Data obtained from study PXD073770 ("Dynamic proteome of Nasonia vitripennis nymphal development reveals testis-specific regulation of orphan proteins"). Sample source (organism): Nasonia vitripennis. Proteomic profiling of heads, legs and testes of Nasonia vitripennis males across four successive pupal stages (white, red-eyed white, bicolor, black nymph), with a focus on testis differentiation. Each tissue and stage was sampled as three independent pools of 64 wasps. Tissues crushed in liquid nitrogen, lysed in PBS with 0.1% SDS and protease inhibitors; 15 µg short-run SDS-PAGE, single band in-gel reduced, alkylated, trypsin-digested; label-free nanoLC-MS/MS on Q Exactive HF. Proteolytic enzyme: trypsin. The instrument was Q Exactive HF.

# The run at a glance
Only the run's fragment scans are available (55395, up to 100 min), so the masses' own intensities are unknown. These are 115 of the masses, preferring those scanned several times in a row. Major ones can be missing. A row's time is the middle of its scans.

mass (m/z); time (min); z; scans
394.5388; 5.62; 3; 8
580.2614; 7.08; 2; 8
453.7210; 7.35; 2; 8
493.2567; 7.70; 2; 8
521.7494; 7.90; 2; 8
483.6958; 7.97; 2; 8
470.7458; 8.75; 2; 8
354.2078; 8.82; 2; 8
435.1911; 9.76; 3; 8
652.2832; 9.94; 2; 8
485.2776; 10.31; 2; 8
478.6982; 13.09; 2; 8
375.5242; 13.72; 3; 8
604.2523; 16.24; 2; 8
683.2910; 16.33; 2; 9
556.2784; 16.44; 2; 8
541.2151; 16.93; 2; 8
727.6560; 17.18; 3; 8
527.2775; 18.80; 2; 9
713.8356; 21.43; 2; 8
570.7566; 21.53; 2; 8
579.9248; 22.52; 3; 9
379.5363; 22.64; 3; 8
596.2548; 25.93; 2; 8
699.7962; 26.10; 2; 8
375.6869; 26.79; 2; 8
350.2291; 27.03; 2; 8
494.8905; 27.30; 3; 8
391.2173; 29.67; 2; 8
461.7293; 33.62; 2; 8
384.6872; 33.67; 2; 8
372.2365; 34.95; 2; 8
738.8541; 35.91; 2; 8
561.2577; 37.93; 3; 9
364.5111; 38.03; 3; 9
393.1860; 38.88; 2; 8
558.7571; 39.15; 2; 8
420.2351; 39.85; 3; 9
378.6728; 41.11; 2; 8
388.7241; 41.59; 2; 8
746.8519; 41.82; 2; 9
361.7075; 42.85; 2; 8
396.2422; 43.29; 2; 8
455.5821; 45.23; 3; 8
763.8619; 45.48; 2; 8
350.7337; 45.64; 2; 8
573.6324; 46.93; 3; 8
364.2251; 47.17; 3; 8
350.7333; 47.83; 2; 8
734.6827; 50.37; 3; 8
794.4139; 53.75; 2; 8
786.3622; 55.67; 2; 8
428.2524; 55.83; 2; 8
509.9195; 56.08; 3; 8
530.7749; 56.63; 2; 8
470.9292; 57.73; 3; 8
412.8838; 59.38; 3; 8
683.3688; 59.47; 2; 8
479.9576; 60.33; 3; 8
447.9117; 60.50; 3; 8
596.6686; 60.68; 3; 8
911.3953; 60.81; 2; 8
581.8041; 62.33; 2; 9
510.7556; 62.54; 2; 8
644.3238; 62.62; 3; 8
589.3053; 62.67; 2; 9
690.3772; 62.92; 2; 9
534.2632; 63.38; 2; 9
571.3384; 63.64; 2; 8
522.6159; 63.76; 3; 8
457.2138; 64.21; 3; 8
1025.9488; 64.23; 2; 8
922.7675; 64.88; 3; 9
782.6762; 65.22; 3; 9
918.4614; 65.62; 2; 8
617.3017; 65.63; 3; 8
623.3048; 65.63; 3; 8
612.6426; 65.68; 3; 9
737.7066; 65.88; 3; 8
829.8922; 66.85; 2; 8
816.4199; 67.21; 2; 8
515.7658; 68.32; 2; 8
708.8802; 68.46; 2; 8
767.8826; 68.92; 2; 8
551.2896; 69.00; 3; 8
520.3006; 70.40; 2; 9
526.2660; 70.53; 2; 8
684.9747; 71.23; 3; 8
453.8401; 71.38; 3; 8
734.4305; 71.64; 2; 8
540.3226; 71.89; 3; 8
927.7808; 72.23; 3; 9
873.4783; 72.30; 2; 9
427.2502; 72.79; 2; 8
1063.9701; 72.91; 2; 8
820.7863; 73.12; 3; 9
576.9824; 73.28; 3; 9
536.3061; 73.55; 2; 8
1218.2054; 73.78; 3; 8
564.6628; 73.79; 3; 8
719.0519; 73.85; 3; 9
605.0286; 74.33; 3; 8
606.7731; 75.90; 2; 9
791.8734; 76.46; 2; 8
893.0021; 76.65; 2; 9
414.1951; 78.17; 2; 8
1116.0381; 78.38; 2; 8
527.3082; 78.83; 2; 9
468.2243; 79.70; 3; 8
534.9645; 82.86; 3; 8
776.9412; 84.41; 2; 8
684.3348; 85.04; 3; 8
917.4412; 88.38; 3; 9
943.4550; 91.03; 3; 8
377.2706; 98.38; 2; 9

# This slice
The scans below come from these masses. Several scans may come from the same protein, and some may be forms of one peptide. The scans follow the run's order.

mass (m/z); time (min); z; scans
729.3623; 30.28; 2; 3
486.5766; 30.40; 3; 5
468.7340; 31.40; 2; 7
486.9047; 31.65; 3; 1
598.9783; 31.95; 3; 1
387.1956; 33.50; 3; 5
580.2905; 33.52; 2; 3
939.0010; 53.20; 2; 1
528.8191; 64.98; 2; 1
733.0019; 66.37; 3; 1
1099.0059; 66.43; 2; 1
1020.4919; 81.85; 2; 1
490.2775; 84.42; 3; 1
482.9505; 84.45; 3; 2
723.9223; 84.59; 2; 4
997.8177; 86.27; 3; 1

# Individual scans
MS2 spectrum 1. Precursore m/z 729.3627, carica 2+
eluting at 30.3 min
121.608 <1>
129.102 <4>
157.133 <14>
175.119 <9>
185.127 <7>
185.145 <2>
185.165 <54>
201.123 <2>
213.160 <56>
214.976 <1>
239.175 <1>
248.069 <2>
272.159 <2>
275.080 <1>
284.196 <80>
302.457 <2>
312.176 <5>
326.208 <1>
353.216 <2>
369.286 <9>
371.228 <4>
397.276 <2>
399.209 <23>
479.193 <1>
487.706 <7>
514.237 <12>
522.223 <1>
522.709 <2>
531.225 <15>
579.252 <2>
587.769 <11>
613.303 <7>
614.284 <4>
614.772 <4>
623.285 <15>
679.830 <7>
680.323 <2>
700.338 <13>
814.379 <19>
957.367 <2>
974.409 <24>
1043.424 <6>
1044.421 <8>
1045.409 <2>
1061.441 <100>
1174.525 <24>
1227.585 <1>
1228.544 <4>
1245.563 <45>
ID: VIAISC(cam)NSVDSHR
Confidence: 99%
Matched peaks:
- 1061.441: y9
- 284.196: b3
- 213.160: b2
- 185.165: a2
- 1245.563: y11
- 1174.525: y10
- 974.409: y8
- 399.209: y3
- 814.379: y7
- 531.225: y9++
- 623.285: y11++
- 157.133: int(IA-CO)
- 700.338: y6
- 514.237: y4
- 587.769: y10++
- 175.119: y1
- 1044.421: y9-NH3
- 185.127: int(IA)
- 679.830: y12++
- 613.303: y5
- 487.706: y8++
- 1043.424: y9-H2O
- 312.176: y2
- 614.772: y11-NH3++
- 614.284: y11-H2O++
- 1228.544: y11-NH3
- 522.709: y9-NH3++
- 579.252: y10-NH3++
- 201.123: int(IS)
- 248.069: int(SC(cam))
- 272.159: int(AIS)
- 275.080: int(C(cam)N)
- 479.193: y8-NH3++
- 522.223: y9-H2O++

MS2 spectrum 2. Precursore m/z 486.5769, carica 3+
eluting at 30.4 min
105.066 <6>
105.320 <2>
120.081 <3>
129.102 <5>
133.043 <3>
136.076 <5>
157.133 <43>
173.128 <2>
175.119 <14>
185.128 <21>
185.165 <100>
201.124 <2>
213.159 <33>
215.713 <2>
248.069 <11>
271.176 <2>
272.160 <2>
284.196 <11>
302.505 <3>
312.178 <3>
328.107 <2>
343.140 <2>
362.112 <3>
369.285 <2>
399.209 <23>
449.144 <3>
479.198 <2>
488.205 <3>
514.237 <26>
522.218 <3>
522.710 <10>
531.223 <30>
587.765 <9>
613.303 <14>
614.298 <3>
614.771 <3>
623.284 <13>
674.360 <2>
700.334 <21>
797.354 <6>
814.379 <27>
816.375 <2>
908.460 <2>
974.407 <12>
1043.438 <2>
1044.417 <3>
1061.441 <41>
Same neutral mass as scan 1, in a different charge state and at about the same time. Recurring here: that scan's y5, y6, y7, y8, y9, y9++, y10++ and y11++.
ID: VIAISC(cam)NSVDSHR
Confidence: 99%
Matched peaks:
- 185.165: a2
- 157.133: int(IA-CO)
- 1061.441: y9
- 213.159: b2
- 531.223: y9++
- 814.379: y7
- 514.237: y4
- 399.209: y3
- 700.334: y6
- 185.128: int(IA)
- 175.119: y1
- 613.303: y5
- 623.284: y11++
- 974.407: y8
- 248.069: int(SC(cam))
- 284.196: b3
- 522.710: y9-NH3++
- 587.765: y10++
- 797.354: y7-NH3
- 1044.417: y9-NH3
- 522.218: y9-H2O++
- 614.771: y11-NH3++
- 133.043: immonium C(cam)
- 449.144: int(SC(cam)NS)
- 362.112: int(SC(cam)N)
- 312.178: y2
- 1043.438: y9-H2O
- 272.160: int(AIS)
- 201.124: int(IS)
- 479.198: y8-NH3++
- 173.128: int(IS-CO)

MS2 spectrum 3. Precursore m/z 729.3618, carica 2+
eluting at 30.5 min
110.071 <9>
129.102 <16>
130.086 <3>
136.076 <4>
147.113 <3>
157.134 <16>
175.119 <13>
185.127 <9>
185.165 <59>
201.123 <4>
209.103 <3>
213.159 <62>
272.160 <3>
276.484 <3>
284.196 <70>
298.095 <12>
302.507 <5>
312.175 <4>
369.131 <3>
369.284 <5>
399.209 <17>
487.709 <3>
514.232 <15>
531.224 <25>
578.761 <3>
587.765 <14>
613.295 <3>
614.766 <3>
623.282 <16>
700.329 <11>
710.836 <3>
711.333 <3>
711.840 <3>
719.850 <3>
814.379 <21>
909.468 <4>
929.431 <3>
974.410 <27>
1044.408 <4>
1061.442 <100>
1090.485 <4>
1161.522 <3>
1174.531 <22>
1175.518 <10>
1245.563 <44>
Same neutral mass as scan 2, at another charge and at about the same time. The peaks in common include scan 2's y4, y6, y7, y8, y9, y9++, y10++ and y11++.
ID: VIAISC(cam)NSVDSHR
Confidence: 99%
Matched peaks:
- 1061.442: y9
- 284.196: b3
- 213.159: b2
- 185.165: a2
- 1245.563: y11
- 974.410: y8
- 531.224: y9++
- 1174.531: y10
- 814.379: y7
- 399.209: y3
- 157.134: int(IA-CO)
- 623.282: y11++
- 514.232: y4
- 587.765: y10++
- 175.119: y1
- 700.329: y6
- 185.127: int(IA)
- 110.071: immonium H
- 1044.408: y9-NH3
- 312.175: y2
- 201.123: int(IS)
- 487.709: y8++
- 578.761: y10-H2O++
- 272.160: int(AIS)
- 614.766: y11-NH3++

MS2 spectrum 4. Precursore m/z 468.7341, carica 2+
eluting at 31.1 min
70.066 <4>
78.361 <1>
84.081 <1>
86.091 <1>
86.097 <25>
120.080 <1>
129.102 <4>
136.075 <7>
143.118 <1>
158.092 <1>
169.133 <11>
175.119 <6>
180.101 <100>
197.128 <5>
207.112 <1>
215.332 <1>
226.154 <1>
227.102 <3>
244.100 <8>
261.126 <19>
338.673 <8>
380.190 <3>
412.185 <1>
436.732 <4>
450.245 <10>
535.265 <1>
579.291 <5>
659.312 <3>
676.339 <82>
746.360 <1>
ID: LM(ox)PEFQR
Confidence: 99%
Matched peaks:
- 676.339: y5
- 86.097: immonium L/I
- 261.126: b2
- 450.245: y3
- 338.673: y5++
- 175.119: y1
- 197.128: b2-CH4SO
- 579.291: y4
- 70.066: immonium P
- 436.732: parent-CH4SO++
- 659.312: y5-NH3
- 227.102: int(PE)
- 158.092: y1-NH3
- 120.080: immonium F

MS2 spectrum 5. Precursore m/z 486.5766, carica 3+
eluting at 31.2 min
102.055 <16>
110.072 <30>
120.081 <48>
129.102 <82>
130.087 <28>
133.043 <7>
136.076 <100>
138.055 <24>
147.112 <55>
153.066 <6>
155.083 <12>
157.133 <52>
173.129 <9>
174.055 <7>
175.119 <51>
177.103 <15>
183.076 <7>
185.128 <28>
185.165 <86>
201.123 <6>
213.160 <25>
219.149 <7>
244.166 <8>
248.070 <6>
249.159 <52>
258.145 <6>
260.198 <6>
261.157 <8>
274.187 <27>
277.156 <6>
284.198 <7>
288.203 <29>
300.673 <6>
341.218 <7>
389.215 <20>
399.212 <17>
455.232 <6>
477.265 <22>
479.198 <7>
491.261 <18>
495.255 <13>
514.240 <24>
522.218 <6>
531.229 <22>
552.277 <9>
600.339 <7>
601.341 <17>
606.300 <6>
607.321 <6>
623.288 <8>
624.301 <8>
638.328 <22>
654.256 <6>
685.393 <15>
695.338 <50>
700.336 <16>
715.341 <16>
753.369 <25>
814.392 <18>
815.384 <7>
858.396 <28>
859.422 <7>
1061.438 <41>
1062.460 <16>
The same precursor as scan 2. Recurring here: scan 2's y1, y3, y4, y6, y7, y9, y9++ and y11++.
ID: VIAISC(cam)NSVDSHR
Confidence: 99%
Matched peaks:
- 185.165: a2
- 175.119: y1
- 1061.438: y9
- 110.072: immonium H
- 213.160: b2
- 514.240: y4
- 531.229: y9++
- 814.392: y7
- 399.212: y3
- 700.336: y6
- 623.288: y11++
- 479.198: y8-NH3++
- 133.043: immonium C(cam)
- 284.198: b3
- 522.218: y9-H2O++

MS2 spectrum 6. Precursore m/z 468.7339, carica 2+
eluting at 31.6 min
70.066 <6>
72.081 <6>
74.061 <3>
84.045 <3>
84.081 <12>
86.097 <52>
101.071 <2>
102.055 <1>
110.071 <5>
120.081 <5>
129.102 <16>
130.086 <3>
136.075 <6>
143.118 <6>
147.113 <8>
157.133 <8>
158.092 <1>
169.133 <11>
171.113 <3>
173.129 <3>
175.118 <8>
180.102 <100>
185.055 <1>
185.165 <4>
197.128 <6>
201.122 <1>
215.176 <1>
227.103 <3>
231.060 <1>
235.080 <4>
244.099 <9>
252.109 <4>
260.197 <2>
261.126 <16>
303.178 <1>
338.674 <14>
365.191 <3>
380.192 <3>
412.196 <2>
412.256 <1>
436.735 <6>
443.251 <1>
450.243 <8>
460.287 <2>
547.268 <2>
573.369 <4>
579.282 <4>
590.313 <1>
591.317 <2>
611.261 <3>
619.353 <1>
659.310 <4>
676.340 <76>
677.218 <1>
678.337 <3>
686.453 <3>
Same precursor as scan 4. The peaks in common include scan 4's b2, y1, y3, y4, y5 and y5++.
ID: LM(ox)PEFQR
Confidence: 99%
Matched peaks:
- 676.340: y5
- 86.097: immonium L/I
- 261.126: b2
- 338.674: y5++
- 175.118: y1
- 450.243: y3
- 70.066: immonium P
- 436.735: parent-CH4SO++
- 197.128: b2-CH4SO
- 120.081: immonium F
- 579.282: y4
- 659.310: y5-NH3
- 227.103: int(PE)
- 380.192: y6-CH4SO++
- 84.045: immonium E-H2O
- 101.071: immonium Q
- 412.196: y6++
- 158.092: y1-NH3
- 303.178: y2
- 102.055: immonium E

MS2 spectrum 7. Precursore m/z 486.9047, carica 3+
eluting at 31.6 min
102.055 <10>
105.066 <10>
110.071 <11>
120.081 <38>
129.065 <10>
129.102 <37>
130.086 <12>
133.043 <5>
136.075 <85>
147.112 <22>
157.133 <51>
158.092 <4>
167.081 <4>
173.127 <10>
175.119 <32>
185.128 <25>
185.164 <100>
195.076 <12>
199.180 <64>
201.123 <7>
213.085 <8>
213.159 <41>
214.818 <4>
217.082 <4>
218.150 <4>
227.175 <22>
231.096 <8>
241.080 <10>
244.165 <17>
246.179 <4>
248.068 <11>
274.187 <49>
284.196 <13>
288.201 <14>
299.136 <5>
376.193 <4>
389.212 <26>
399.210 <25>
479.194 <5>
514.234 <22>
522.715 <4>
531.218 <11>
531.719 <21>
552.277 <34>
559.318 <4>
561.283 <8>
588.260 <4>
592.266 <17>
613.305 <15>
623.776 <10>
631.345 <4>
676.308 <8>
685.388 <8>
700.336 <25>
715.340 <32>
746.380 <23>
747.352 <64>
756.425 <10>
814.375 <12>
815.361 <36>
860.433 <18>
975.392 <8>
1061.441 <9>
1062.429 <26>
Against scan 1, the neutral mass is about 0.98 Da heavier. Recurring here: scan 1's b2, b3, y1, y3, y4, y5 and y6. Moved by the same mass, divided by the ion's charge: that scan's y7 to 815.361, y8 to 975.392, y9 to 1062.429, y9++ to 531.719, y10++ to 588.260.
ID: VIAISC(cam)N(deam)SVDSHR
Confidence: 99%
Matched peaks:
- 185.164: a2
- 213.159: b2
- 815.361: y7
- 175.119: y1
- 1062.429: y9
- 700.336: y6
- 399.210: y3
- 514.234: y4
- 531.719: y9++
- 613.305: y5
- 284.196: b3
- 110.071: immonium H
- 623.776: y11++
- 975.392: y8
- 133.043: immonium C(cam)
- 479.194: y8-H2O++
- 522.715: y9-H2O++
- 588.260: y10++
- 158.092: y1-NH3

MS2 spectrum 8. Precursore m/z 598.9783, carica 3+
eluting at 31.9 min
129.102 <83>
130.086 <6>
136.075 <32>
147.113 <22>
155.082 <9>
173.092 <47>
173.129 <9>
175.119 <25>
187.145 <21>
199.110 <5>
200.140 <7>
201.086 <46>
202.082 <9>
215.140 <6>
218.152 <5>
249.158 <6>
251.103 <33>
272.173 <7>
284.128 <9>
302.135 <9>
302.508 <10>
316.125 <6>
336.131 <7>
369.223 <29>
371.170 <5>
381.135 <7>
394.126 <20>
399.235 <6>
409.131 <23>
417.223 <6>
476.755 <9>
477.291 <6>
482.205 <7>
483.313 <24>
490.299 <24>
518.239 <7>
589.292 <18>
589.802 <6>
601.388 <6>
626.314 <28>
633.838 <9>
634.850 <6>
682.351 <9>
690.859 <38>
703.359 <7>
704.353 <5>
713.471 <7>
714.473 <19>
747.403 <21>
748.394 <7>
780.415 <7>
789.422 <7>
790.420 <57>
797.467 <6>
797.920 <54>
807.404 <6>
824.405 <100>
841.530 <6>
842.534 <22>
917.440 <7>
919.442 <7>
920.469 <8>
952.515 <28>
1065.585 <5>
ID: AETLNSNIKPTPC(cam)PPR
Confidence: 99%
Matched peaks:
- 824.405: y7
- 797.920: y14++
- 173.092: a2
- 201.086: b2
- 690.859: y12++
- 369.223: y3
- 952.515: y8
- 626.314: y5
- 175.119: y1
- 747.403: y13++
- 187.145: int(TL-CO)
- 202.082: int(NS)
- 682.351: y12-NH3++
- 302.135: b3
- 633.838: b12++
- 476.755: y8++
- 284.128: b3-H2O
- 272.173: y2
- 789.422: y14-NH3++
- 316.125: int(NSN)
- 215.140: int(TL)
- 199.110: int(PT)
- 1065.585: y9

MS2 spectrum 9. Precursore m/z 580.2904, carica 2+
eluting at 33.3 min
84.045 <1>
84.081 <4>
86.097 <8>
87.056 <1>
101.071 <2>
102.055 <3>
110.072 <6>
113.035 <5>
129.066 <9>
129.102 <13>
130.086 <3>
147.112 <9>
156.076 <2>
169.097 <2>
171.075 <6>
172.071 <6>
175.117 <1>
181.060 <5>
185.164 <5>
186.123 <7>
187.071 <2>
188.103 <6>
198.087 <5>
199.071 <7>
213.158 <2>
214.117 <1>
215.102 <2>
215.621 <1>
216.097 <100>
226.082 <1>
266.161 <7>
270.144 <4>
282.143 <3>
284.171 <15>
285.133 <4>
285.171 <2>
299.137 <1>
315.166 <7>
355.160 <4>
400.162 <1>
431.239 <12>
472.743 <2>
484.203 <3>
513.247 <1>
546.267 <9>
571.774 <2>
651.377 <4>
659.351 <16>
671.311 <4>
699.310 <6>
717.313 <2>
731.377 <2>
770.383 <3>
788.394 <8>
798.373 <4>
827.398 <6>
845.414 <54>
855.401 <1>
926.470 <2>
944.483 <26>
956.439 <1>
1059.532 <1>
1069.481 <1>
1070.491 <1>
ID: TNVGEIDFHK
Confidence: 99%
Matched peaks:
- 216.097: b2
- 845.414: y7
- 944.483: y8
- 659.351: y5
- 284.171: y2
- 129.102: y1-H2O
- 431.239: y3
- 546.267: y4
- 147.112: y1
- 788.394: y6
- 86.097: immonium L/I
- 266.161: y2-H2O
- 199.071: b2-NH3
- 186.123: int(NV-CO)
- 315.166: b3
- 188.103: a2
- 827.398: y7-H2O
- 110.072: immonium H
- 198.087: b2-H2O
- 285.133: int(FH)
- 355.160: b4-NH3
- 84.081: immonium K-NH3
- 130.086: y1-NH3
- 770.383: y6-H2O
- 484.203: b5-NH3
- 102.055: immonium E
- 926.470: y8-H2O
- 187.071: int(GE)
- 472.743: y8++
- 571.774: parent-NH3++
- 214.117: int(NV)
- 84.045: immonium E-H2O
- 513.247: int(IDFH)
- 87.056: immonium N
- 400.162: int(DFH)

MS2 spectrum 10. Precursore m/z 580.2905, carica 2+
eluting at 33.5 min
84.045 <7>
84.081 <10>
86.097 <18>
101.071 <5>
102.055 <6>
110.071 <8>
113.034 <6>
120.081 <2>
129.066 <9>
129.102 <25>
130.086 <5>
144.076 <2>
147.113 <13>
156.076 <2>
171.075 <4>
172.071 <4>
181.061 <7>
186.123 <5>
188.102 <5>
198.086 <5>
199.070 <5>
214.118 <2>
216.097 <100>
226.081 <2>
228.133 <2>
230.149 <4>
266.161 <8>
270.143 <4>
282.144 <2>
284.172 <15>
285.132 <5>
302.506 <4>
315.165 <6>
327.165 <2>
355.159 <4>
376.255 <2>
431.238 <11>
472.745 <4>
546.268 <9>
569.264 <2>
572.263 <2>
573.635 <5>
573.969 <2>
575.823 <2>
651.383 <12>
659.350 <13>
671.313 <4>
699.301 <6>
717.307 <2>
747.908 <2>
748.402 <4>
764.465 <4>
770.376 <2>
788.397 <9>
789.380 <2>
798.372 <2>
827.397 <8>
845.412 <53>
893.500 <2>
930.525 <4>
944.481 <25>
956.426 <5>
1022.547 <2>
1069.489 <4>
The same precursor as scan 9 and at about the same time. Recurring here: scan 9's y2, y3, y4, y5, y6, y7, y8 and y8++.
ID: TNVGEIDFHK
Confidence: 99%
Matched peaks:
- 216.097: b2
- 845.412: y7
- 129.102: y1-H2O
- 944.481: y8
- 86.097: immonium L/I
- 284.172: y2
- 147.113: y1
- 659.350: y5
- 431.238: y3
- 84.081: immonium K-NH3
- 788.397: y6
- 546.268: y4
- 827.397: y7-H2O
- 110.071: immonium H
- 266.161: y2-H2O
- 84.045: immonium E-H2O
- 102.055: immonium E
- 315.165: b3
- 188.102: a2
- 198.086: b2-H2O
- 186.123: int(NV-CO)
- 130.086: y1-NH3
- 199.070: b2-NH3
- 472.745: y8++
- 355.159: b4-NH3
- 770.376: y6-H2O
- 214.118: int(NV)
- 120.081: immonium F

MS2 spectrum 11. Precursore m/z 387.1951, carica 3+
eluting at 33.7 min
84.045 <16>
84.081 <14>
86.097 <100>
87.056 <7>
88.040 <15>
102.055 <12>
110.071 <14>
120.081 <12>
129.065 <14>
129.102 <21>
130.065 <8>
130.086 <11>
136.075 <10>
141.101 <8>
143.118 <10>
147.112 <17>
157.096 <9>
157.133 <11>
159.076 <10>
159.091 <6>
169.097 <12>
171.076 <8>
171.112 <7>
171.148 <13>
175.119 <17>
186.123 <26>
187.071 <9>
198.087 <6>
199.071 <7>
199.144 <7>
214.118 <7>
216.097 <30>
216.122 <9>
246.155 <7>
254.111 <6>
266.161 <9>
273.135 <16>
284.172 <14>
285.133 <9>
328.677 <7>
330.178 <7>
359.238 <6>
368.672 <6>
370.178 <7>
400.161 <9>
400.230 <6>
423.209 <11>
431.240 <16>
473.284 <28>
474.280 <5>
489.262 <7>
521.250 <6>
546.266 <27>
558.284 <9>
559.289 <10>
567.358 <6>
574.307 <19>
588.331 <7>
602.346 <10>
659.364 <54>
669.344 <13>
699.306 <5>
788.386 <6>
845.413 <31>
Same neutral mass as scan 9, at another charge and at about the same time. Shared peaks include that scan's b2, y1, y2, y3, y4, y6 and y7.
ID: TNVGEIDFHK
Confidence: 99%
Matched peaks:
- 86.097: immonium L/I
- 845.413: y7
- 216.097: b2
- 546.266: y4
- 186.123: int(NV-CO)
- 129.102: y1-H2O
- 147.112: y1
- 431.240: y3
- 84.045: immonium E-H2O
- 88.040: immonium D
- 84.081: immonium K-NH3
- 110.071: immonium H
- 284.172: y2
- 120.081: immonium F
- 102.055: immonium E
- 130.086: y1-NH3
- 423.209: y7++
- 159.076: int(GE-CO)
- 266.161: y2-H2O
- 285.133: int(FH)
- 157.096: int(VG)
- 187.071: int(GE)
- 400.161: int(DFH)
- 216.122: y3++
- 87.056: immonium N
- 330.178: y5++
- 214.118: int(NV)
- 199.071: b2-NH3
- 521.250: y9-NH3++
- 198.087: b2-H2O
- 788.386: y6

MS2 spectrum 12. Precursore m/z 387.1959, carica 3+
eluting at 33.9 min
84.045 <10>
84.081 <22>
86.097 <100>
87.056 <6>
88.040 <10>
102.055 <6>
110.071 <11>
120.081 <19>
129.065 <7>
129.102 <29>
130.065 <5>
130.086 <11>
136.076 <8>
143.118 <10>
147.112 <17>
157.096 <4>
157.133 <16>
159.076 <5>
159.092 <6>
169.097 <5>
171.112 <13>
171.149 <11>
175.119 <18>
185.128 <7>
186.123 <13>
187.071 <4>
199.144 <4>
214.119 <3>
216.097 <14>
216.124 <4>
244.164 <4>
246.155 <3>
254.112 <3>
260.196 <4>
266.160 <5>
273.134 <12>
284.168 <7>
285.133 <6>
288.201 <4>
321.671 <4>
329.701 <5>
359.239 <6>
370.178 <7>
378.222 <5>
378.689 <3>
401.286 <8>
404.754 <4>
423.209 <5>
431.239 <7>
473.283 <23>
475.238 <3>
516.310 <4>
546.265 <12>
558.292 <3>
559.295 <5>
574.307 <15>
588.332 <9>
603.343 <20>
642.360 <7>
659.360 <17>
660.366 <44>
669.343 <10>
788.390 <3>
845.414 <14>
The same neutral mass as scan 9, at another charge. Recurring here: that scan's b2, y1, y2, y3, y4, y6 and y7.
ID: TNVGEIDFHK
Confidence: 99%
Matched peaks:
- 86.097: immonium L/I
- 129.102: y1-H2O
- 84.081: immonium K-NH3
- 120.081: immonium F
- 147.112: y1
- 216.097: b2
- 845.414: y7
- 546.265: y4
- 130.086: y1-NH3
- 110.071: immonium H
- 84.045: immonium E-H2O
- 88.040: immonium D
- 284.168: y2
- 431.239: y3
- 102.055: immonium E
- 87.056: immonium N
- 266.160: y2-H2O
- 423.209: y7++
- 216.124: y3++
- 788.390: y6
Likely interfering peptide: LGSDIIR, 2+, precursor 387.23. Ions: b2 171.112, y1 175.119, y2 288.201, y3 401.286, y4 516.310, y5 603.343, y6 660.366

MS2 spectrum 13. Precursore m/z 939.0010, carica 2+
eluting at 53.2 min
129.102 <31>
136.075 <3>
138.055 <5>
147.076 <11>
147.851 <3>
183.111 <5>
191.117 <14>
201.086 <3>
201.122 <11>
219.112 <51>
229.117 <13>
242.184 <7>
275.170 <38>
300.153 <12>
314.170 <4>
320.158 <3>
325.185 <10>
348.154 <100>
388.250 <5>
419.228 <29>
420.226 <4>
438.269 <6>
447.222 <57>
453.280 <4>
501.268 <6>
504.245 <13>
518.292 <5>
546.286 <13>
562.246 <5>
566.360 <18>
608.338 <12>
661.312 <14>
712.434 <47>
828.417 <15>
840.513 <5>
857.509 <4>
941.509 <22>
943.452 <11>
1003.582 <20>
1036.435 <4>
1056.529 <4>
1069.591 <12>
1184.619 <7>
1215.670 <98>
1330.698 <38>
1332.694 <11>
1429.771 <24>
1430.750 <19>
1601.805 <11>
ID: unknown

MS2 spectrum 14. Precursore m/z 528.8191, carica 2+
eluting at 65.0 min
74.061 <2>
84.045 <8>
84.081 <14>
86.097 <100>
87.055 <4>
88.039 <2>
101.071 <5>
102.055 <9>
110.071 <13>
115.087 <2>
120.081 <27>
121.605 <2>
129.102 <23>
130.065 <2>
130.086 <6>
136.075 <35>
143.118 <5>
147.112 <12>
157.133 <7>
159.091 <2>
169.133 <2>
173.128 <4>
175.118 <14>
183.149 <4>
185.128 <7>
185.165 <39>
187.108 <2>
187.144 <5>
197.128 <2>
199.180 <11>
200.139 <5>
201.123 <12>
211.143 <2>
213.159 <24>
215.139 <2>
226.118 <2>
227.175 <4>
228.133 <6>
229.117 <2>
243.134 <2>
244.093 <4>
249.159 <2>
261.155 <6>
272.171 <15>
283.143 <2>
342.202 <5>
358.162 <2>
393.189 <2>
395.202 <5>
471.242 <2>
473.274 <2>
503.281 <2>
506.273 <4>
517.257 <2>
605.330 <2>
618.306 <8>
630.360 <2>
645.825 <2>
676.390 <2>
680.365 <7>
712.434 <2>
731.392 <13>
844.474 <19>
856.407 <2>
ID: LVILDIENK
Confidence: 99%
Matched peaks:
- 86.097: immonium L/I
- 185.165: a2
- 213.159: b2
- 129.102: y1-H2O
- 844.474: y7
- 84.081: immonium K-NH3
- 731.392: y6
- 147.112: y1
- 201.123: int(LD-CO)
- 199.180: int(IL-CO)
- 102.055: immonium E
- 84.045: immonium E-H2O
- 618.306: y5
- 130.086: y1-NH3
- 261.155: y2
- 342.202: int(ILD)
- 227.175: int(IL)
- 87.055: immonium N
- 244.093: int(EN)
- 503.281: y4
- 215.139: int(IE-CO)
- 243.134: int(IE)
- 88.039: immonium D
- 471.242: int(LDIE)
- 358.162: int(DIE)
- 229.117: int(LD)

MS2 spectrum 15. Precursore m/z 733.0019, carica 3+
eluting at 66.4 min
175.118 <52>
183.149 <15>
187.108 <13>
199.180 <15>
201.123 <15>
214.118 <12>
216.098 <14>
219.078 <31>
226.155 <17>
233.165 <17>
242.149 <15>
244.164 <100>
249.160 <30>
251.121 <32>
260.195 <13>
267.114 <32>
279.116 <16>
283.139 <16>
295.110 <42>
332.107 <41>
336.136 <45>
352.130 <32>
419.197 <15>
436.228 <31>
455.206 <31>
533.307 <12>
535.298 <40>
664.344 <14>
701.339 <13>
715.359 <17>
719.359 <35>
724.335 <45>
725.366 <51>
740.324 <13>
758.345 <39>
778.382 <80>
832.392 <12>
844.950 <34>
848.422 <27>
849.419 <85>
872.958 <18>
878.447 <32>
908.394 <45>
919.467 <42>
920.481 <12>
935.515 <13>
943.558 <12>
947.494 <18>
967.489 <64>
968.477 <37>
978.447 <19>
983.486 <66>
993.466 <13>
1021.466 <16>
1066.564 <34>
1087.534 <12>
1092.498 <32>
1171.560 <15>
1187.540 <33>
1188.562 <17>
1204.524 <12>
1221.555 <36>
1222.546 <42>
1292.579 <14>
ID: AM(ox)LSGPGQFAENEANEVNFR
Confidence: 99%
Matched peaks:
- 849.419: y7
- 778.382: y6
- 175.118: y1
- 535.298: y4
- 758.345: b8
- 1221.555: y10
- 1092.498: y9
- 219.078: b2
- 436.228: y3
- 978.447: y8
- 283.139: int(PGQ)
- 419.197: b4
- 664.344: y5
- 1292.579: y11
- 1204.524: y10-NH3
- 832.392: y7-NH3

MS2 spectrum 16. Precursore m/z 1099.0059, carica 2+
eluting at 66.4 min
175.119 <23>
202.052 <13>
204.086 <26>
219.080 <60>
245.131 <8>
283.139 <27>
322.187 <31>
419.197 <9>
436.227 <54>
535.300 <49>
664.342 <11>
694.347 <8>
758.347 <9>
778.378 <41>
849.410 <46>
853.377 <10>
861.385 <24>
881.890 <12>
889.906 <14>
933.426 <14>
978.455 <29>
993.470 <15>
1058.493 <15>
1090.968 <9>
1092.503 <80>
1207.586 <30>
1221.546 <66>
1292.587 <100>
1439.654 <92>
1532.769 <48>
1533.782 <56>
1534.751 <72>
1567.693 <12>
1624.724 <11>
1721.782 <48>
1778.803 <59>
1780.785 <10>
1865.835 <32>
Same neutral mass as scan 15, at another charge and at about the same time. The peaks in common include that scan's y4, y5, y6, y7, y8, y9, y10 and y11.
ID: AM(ox)LSGPGQFAENEANEVNFR
Confidence: 99%
Matched peaks:
- 1292.587: y11
- 1439.654: y12
- 1092.503: y9
- 1221.546: y10
- 219.080: b2
- 1778.803: y16
- 436.227: y3
- 535.300: y4
- 1721.782: y15
- 849.410: y7
- 778.378: y6
- 1865.835: y17
- 322.187: y2
- 978.455: y8
- 283.139: int(PGQ)
- 861.385: y15++
- 175.119: y1
- 889.906: y16++
- 933.426: y17++
- 1567.693: y13
- 664.342: y5
- 1624.724: y14
- 758.347: b8
- 419.197: b4
- 694.347: b8-CH4SO

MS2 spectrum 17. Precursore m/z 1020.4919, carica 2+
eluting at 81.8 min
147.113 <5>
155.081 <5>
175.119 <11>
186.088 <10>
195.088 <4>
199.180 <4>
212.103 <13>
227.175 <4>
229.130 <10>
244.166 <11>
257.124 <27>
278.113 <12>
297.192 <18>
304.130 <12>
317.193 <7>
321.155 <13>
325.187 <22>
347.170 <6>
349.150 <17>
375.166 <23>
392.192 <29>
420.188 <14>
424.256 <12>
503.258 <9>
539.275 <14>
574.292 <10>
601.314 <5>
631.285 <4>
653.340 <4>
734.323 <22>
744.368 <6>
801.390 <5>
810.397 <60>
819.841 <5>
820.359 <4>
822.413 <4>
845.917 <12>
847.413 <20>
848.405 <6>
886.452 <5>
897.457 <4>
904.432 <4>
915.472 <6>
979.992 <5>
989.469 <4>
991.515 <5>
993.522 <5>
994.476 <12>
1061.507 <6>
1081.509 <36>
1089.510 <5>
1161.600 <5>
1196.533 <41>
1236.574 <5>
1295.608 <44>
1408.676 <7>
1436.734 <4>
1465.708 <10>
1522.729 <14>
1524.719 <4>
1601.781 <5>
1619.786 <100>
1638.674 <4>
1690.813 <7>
ID: YGGAAPGGIVDSFLC(cam)AGEAAR via the M+1 peak
Confidence: 90%
Matched peaks:
- 1619.786: y16
- 810.397: y16++
- 1295.608: y12
- 1196.533: y11
- 1081.509: y10
- 392.192: a5
- 257.124: int(GGAA)
- 325.187: int(PGGI)
- 734.323: y7
- 847.413: y8
- 349.150: b4
- 420.188: b5
- 1522.729: y15
- 321.155: a4
- 212.103: int(PGG)
- 994.476: y9
- 424.256: int(PGGIV)
- 278.113: b3
- 845.917: y17++
- 175.119: y1
- 1465.708: y14
- 574.292: y6
- 229.130: y2-NH3
- 186.088: int(GGA)
- 503.258: y5
- 1408.676: y13
- 317.193: y3
- 1690.813: y17
- 744.368: b9
- 801.390: y16-H2O++
- 1601.781: y16-H2O
- 155.081: int(PG)
- 631.285: b8

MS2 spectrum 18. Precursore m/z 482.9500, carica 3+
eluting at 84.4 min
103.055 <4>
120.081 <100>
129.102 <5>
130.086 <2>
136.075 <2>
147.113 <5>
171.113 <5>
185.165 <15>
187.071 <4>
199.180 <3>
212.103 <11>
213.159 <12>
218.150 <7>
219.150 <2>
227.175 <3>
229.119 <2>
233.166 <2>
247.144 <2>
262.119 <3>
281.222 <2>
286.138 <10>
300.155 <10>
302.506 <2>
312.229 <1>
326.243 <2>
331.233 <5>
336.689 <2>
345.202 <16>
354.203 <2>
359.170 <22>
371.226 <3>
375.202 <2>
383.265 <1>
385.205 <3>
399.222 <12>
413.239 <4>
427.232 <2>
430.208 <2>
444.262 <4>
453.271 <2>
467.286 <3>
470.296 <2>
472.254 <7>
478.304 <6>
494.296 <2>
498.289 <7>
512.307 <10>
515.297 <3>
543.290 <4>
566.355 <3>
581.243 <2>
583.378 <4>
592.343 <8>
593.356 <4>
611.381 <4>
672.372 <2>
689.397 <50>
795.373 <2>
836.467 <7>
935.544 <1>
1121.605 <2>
ID: VLLGEVFPNFIAK
Confidence: 99%
Matched peaks:
- 120.081: immonium F
- 689.397: y6
- 359.170: int(FPN)
- 345.202: y6++
- 185.165: a2
- 399.222: int(LGEV)
- 213.159: b2
- 212.103: int(PN)
- 300.155: int(LGE)
- 512.307: b5
- 286.138: int(GEV)
- 592.343: y5
- 836.467: y7
- 218.150: y2
- 472.254: int(PNFI)
- 478.304: y4
- 147.113: y1
- 129.102: y1-H2O
- 171.113: int(LG)
- 331.233: y3
- 611.381: b6
- 187.071: int(GE)
- 543.290: int(PNFIA)
- 583.378: a6
- 413.239: int(LLGE)
- 227.175: int(LL)
- 262.119: int(NF)
- 199.180: int(LL-CO)
- 375.202: int(NFI)
- 229.119: int(EV)
- 326.243: b3
- 130.086: y1-NH3
- 219.150: int(VF-CO)
- 1121.605: y10
- 494.296: b5-H2O
- 672.372: y6-NH3
- 247.144: int(VF)
- 336.689: y6-NH3++
- 383.265: b4

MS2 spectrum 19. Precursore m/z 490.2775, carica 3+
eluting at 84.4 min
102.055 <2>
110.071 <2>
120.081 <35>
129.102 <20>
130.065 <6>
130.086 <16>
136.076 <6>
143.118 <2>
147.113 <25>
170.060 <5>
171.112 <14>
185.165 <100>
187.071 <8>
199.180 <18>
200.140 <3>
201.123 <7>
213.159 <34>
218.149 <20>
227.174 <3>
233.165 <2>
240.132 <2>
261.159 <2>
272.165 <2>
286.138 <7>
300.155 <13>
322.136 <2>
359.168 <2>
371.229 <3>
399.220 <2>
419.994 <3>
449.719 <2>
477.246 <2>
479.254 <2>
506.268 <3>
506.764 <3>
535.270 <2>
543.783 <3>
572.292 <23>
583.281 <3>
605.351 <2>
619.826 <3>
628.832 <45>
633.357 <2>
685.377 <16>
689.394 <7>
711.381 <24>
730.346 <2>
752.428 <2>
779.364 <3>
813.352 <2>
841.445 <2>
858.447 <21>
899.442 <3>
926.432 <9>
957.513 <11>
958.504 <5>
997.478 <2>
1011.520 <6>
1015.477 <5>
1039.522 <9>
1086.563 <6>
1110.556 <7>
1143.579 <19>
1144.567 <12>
ID: no peptide assigned

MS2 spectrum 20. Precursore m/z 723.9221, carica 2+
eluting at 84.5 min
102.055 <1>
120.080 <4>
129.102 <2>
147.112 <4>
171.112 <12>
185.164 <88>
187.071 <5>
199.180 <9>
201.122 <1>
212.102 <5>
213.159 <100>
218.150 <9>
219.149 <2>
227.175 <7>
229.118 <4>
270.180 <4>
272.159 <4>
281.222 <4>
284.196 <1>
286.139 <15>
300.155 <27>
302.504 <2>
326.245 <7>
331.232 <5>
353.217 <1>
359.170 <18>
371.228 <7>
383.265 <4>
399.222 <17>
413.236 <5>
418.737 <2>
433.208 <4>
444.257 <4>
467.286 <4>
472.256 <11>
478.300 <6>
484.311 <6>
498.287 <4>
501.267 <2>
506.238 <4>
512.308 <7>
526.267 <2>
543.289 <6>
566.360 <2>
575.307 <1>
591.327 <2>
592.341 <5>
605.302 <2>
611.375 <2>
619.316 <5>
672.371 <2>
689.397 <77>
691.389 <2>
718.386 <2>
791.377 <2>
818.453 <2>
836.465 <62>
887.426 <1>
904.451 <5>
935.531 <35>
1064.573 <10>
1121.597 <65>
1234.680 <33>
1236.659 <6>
Same neutral mass as scan 18, at another charge and at about the same time. Shared peaks include that scan's y1, y2, y3, y4, y5, y6, y7 and y10.
ID: VLLGEVFPNFIAK
Confidence: 99%
Matched peaks:
- 213.159: b2
- 185.164: a2
- 689.397: y6
- 1121.597: y10
- 836.465: y7
- 935.531: y8
- 1234.680: y11
- 300.155: int(LGE)
- 359.170: int(FPN)
- 399.222: int(LGEV)
- 286.139: int(GEV)
- 171.112: int(LG)
- 472.256: int(PNFI)
- 1064.573: y9
- 218.150: y2
- 199.180: int(LL-CO)
- 512.308: b5
- 326.245: b3
- 227.175: int(LL)
- 478.300: y4
- 543.289: int(PNFIA)
- 484.311: a5
- 187.071: int(GE)
- 413.236: int(LLGE)
- 331.232: y3
- 592.341: y5
- 212.102: int(PN)
- 120.080: immonium F
- 229.118: int(EV)
- 506.238: int(FPNF)
- 383.265: b4
- 147.112: y1
- 433.208: int(GEVF)
- 611.375: b6
- 672.371: y6-NH3
- 418.737: y7++
- 129.102: y1-H2O
- 102.055: immonium E
- 201.122: y2-NH3
- 284.196: int(LLG)

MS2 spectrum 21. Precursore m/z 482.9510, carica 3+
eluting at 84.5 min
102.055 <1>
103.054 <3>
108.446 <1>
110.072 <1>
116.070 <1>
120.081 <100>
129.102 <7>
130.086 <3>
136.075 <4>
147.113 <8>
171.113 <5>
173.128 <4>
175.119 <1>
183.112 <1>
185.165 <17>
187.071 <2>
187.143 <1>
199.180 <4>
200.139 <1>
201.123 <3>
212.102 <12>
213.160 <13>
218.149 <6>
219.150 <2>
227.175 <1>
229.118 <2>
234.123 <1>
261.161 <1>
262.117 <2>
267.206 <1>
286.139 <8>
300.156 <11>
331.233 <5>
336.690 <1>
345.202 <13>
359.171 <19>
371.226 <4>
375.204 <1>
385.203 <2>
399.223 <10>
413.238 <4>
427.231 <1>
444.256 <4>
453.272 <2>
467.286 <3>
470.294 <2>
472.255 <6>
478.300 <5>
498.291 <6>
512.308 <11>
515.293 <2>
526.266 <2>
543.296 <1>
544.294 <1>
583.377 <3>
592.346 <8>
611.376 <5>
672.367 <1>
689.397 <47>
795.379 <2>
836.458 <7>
The same neutral mass as scan 20, at another charge and at about the same time. Recurring here: that scan's b6, y1, y2, y3, y4, y5, y6 and y7.
ID: VLLGEVFPNFIAK
Confidence: 99%
Matched peaks:
- 120.081: immonium F
- 689.397: y6
- 359.171: int(FPN)
- 185.165: a2
- 213.160: b2
- 345.202: y6++
- 212.102: int(PN)
- 300.156: int(LGE)
- 512.308: b5
- 399.223: int(LGEV)
- 147.113: y1
- 286.139: int(GEV)
- 592.346: y5
- 129.102: y1-H2O
- 836.458: y7
- 472.255: int(PNFI)
- 218.149: y2
- 171.113: int(LG)
- 478.300: y4
- 611.376: b6
- 331.233: y3
- 199.180: int(LL-CO)
- 413.238: int(LLGE)
- 583.377: a6
- 201.123: y2-NH3
- 130.086: y1-NH3
- 229.118: int(EV)
- 187.071: int(GE)
- 262.117: int(NF)
- 102.055: immonium E
- 672.367: y6-NH3
- 375.204: int(NFI)
- 227.175: int(LL)
- 543.296: int(PNFIA)
- 261.161: int(FI)
- 200.139: y2-H2O
- 336.690: y6-NH3++
- 234.123: int(NF-CO)

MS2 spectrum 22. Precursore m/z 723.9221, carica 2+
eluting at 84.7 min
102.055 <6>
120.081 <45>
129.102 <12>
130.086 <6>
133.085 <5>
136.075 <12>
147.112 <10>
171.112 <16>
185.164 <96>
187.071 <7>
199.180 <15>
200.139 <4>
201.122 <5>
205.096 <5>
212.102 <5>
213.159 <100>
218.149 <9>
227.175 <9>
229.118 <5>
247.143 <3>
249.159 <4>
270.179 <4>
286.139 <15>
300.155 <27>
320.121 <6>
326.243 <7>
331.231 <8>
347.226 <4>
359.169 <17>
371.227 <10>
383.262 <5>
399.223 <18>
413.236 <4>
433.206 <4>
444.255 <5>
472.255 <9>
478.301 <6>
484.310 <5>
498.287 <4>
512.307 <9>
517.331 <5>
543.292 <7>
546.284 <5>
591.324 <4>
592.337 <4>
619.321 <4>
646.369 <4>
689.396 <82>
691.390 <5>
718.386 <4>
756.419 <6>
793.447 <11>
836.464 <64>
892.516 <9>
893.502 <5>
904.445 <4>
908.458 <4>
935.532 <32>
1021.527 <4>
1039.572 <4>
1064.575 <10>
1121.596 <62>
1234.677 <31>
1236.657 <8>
The same precursor as scan 20 and at about the same time. Recurring here: scan 20's y4, y5, y6, y7, y8, y9, y10 and y11.
ID: VLLGEVFPNFIAK
Confidence: 99%
Matched peaks:
- 213.159: b2
- 185.164: a2
- 689.396: y6
- 836.464: y7
- 1121.596: y10
- 120.081: immonium F
- 935.532: y8
- 1234.677: y11
- 300.155: int(LGE)
- 399.223: int(LGEV)
- 359.169: int(FPN)
- 171.112: int(LG)
- 199.180: int(LL-CO)
- 286.139: int(GEV)
- 129.102: y1-H2O
- 147.112: y1
- 1064.575: y9
- 472.255: int(PNFI)
- 218.149: y2
- 227.175: int(LL)
- 512.307: b5
- 331.231: y3
- 187.071: int(GE)
- 543.292: int(PNFIA)
- 326.243: b3
- 478.301: y4
- 102.055: immonium E
- 130.086: y1-NH3
- 201.122: y2-NH3
- 212.102: int(PN)
- 484.310: a5
- 383.262: b4
- 229.118: int(EV)
- 413.236: int(LLGE)
- 592.337: y5
- 200.139: y2-H2O
- 433.206: int(GEVF)
- 247.143: int(VF)

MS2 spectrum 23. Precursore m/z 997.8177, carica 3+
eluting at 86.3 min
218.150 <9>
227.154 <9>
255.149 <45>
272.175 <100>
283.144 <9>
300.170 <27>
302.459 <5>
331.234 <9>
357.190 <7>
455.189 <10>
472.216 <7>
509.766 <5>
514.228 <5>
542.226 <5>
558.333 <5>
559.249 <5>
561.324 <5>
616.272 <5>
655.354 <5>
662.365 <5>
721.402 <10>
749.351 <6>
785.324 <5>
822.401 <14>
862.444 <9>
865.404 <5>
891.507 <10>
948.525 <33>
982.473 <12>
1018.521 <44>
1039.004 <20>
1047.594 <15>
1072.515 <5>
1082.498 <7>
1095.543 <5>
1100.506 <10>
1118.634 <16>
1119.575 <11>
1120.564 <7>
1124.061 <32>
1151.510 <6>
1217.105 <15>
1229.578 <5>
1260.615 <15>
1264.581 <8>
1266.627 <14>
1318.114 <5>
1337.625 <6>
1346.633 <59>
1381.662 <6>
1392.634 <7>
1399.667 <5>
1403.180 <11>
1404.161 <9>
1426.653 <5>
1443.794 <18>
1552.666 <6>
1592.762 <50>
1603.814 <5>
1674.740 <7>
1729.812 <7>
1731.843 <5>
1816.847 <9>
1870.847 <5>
ID: WLGDSWGILFSHPNDFTPVC(cam)TTELAK
Confidence: 99%
Matched peaks:
- 272.175: a2
- 1346.633: y24++
- 1592.762: y14
- 1018.521: y9
- 1124.061: y20++
- 300.170: b2
- 1039.004: y18++
- 1217.105: y21++
- 1260.615: y22++
- 1266.627: y11
- 822.401: y7
- 982.473: y17++
- 1403.180: y25++
- 1119.575: y10
- 331.234: y3
- 1816.847: y16
- 218.150: y2
- 1729.812: y15
- 472.216: b4
- 357.190: b3
- 1381.662: y12
- 1337.625: y24-H2O++
- 1318.114: y23++
- 662.365: y6
- 1095.543: y19++
- 559.249: b5
- 509.766: y9++
- 1399.667: b12
- 561.324: y5
- 865.404: y15++

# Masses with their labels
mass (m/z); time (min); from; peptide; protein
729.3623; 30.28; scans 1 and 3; VIAISC(cam)NSVDSHR; 1-Cys peroxiredoxin (A0A7M7H1T5)
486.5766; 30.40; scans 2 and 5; VIAISC(cam)NSVDSHR; 1-Cys peroxiredoxin (A0A7M7H1T5)
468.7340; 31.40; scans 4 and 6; LM(ox)PEFQR; 1-Cys peroxiredoxin (A0A7M7H1T5)
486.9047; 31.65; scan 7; VIAISC(cam)N(deam)SVDSHR; 1-Cys peroxiredoxin (A0A7M7H1T5)
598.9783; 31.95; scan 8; AETLNSNIKPTPC(cam)PPR; Bee-milk protein (A0A7M7GGZ9)
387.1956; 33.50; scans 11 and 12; TNVGEIDFHK; 1-Cys peroxiredoxin (A0A7M7H1T5)
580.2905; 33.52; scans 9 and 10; TNVGEIDFHK; 1-Cys peroxiredoxin (A0A7M7H1T5)
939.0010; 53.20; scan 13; not assigned; -
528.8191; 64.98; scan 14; LVILDIENK; Bee-milk protein (A0A7M7GGZ9)
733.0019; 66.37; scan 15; AM(ox)LSGPGQFAENEANEVNFR; Elongin-C (A0A7M7IZ01)
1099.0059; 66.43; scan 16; AM(ox)LSGPGQFAENEANEVNFR; Elongin-C (A0A7M7IZ01)
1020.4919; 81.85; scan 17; YGGAAPGGIVDSFLC(cam)AGEAAR via the M+1 peak; Phenoloxidase-activating factor 2 (A0A7M6UVZ4)
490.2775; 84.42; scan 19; not assigned; -
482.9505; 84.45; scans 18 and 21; VLLGEVFPNFIAK; 1-Cys peroxiredoxin (A0A7M7H1T5)
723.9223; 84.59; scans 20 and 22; VLLGEVFPNFIAK; 1-Cys peroxiredoxin (A0A7M7H1T5)
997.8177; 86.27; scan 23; WLGDSWGILFSHPNDFTPVC(cam)TTELAK; 1-Cys peroxiredoxin (A0A7M7H1T5)

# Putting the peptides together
- Scans 1, 2, 3, 4, 5, 6, 7, 9, 10, 11, 12, 18, 20, 21, 22 and 23: 5 peptides of 1-Cys peroxiredoxin (100117827, A0A7M7H1T5). These scans cover residues 2-50, 54-60 and 65-77 of its 223 residues.
- Scans 8 and 14: 2 peptides of Bee-milk protein (100123792, A0A7M7GGZ9). These scans cover residues 137-161 of its 435 residues.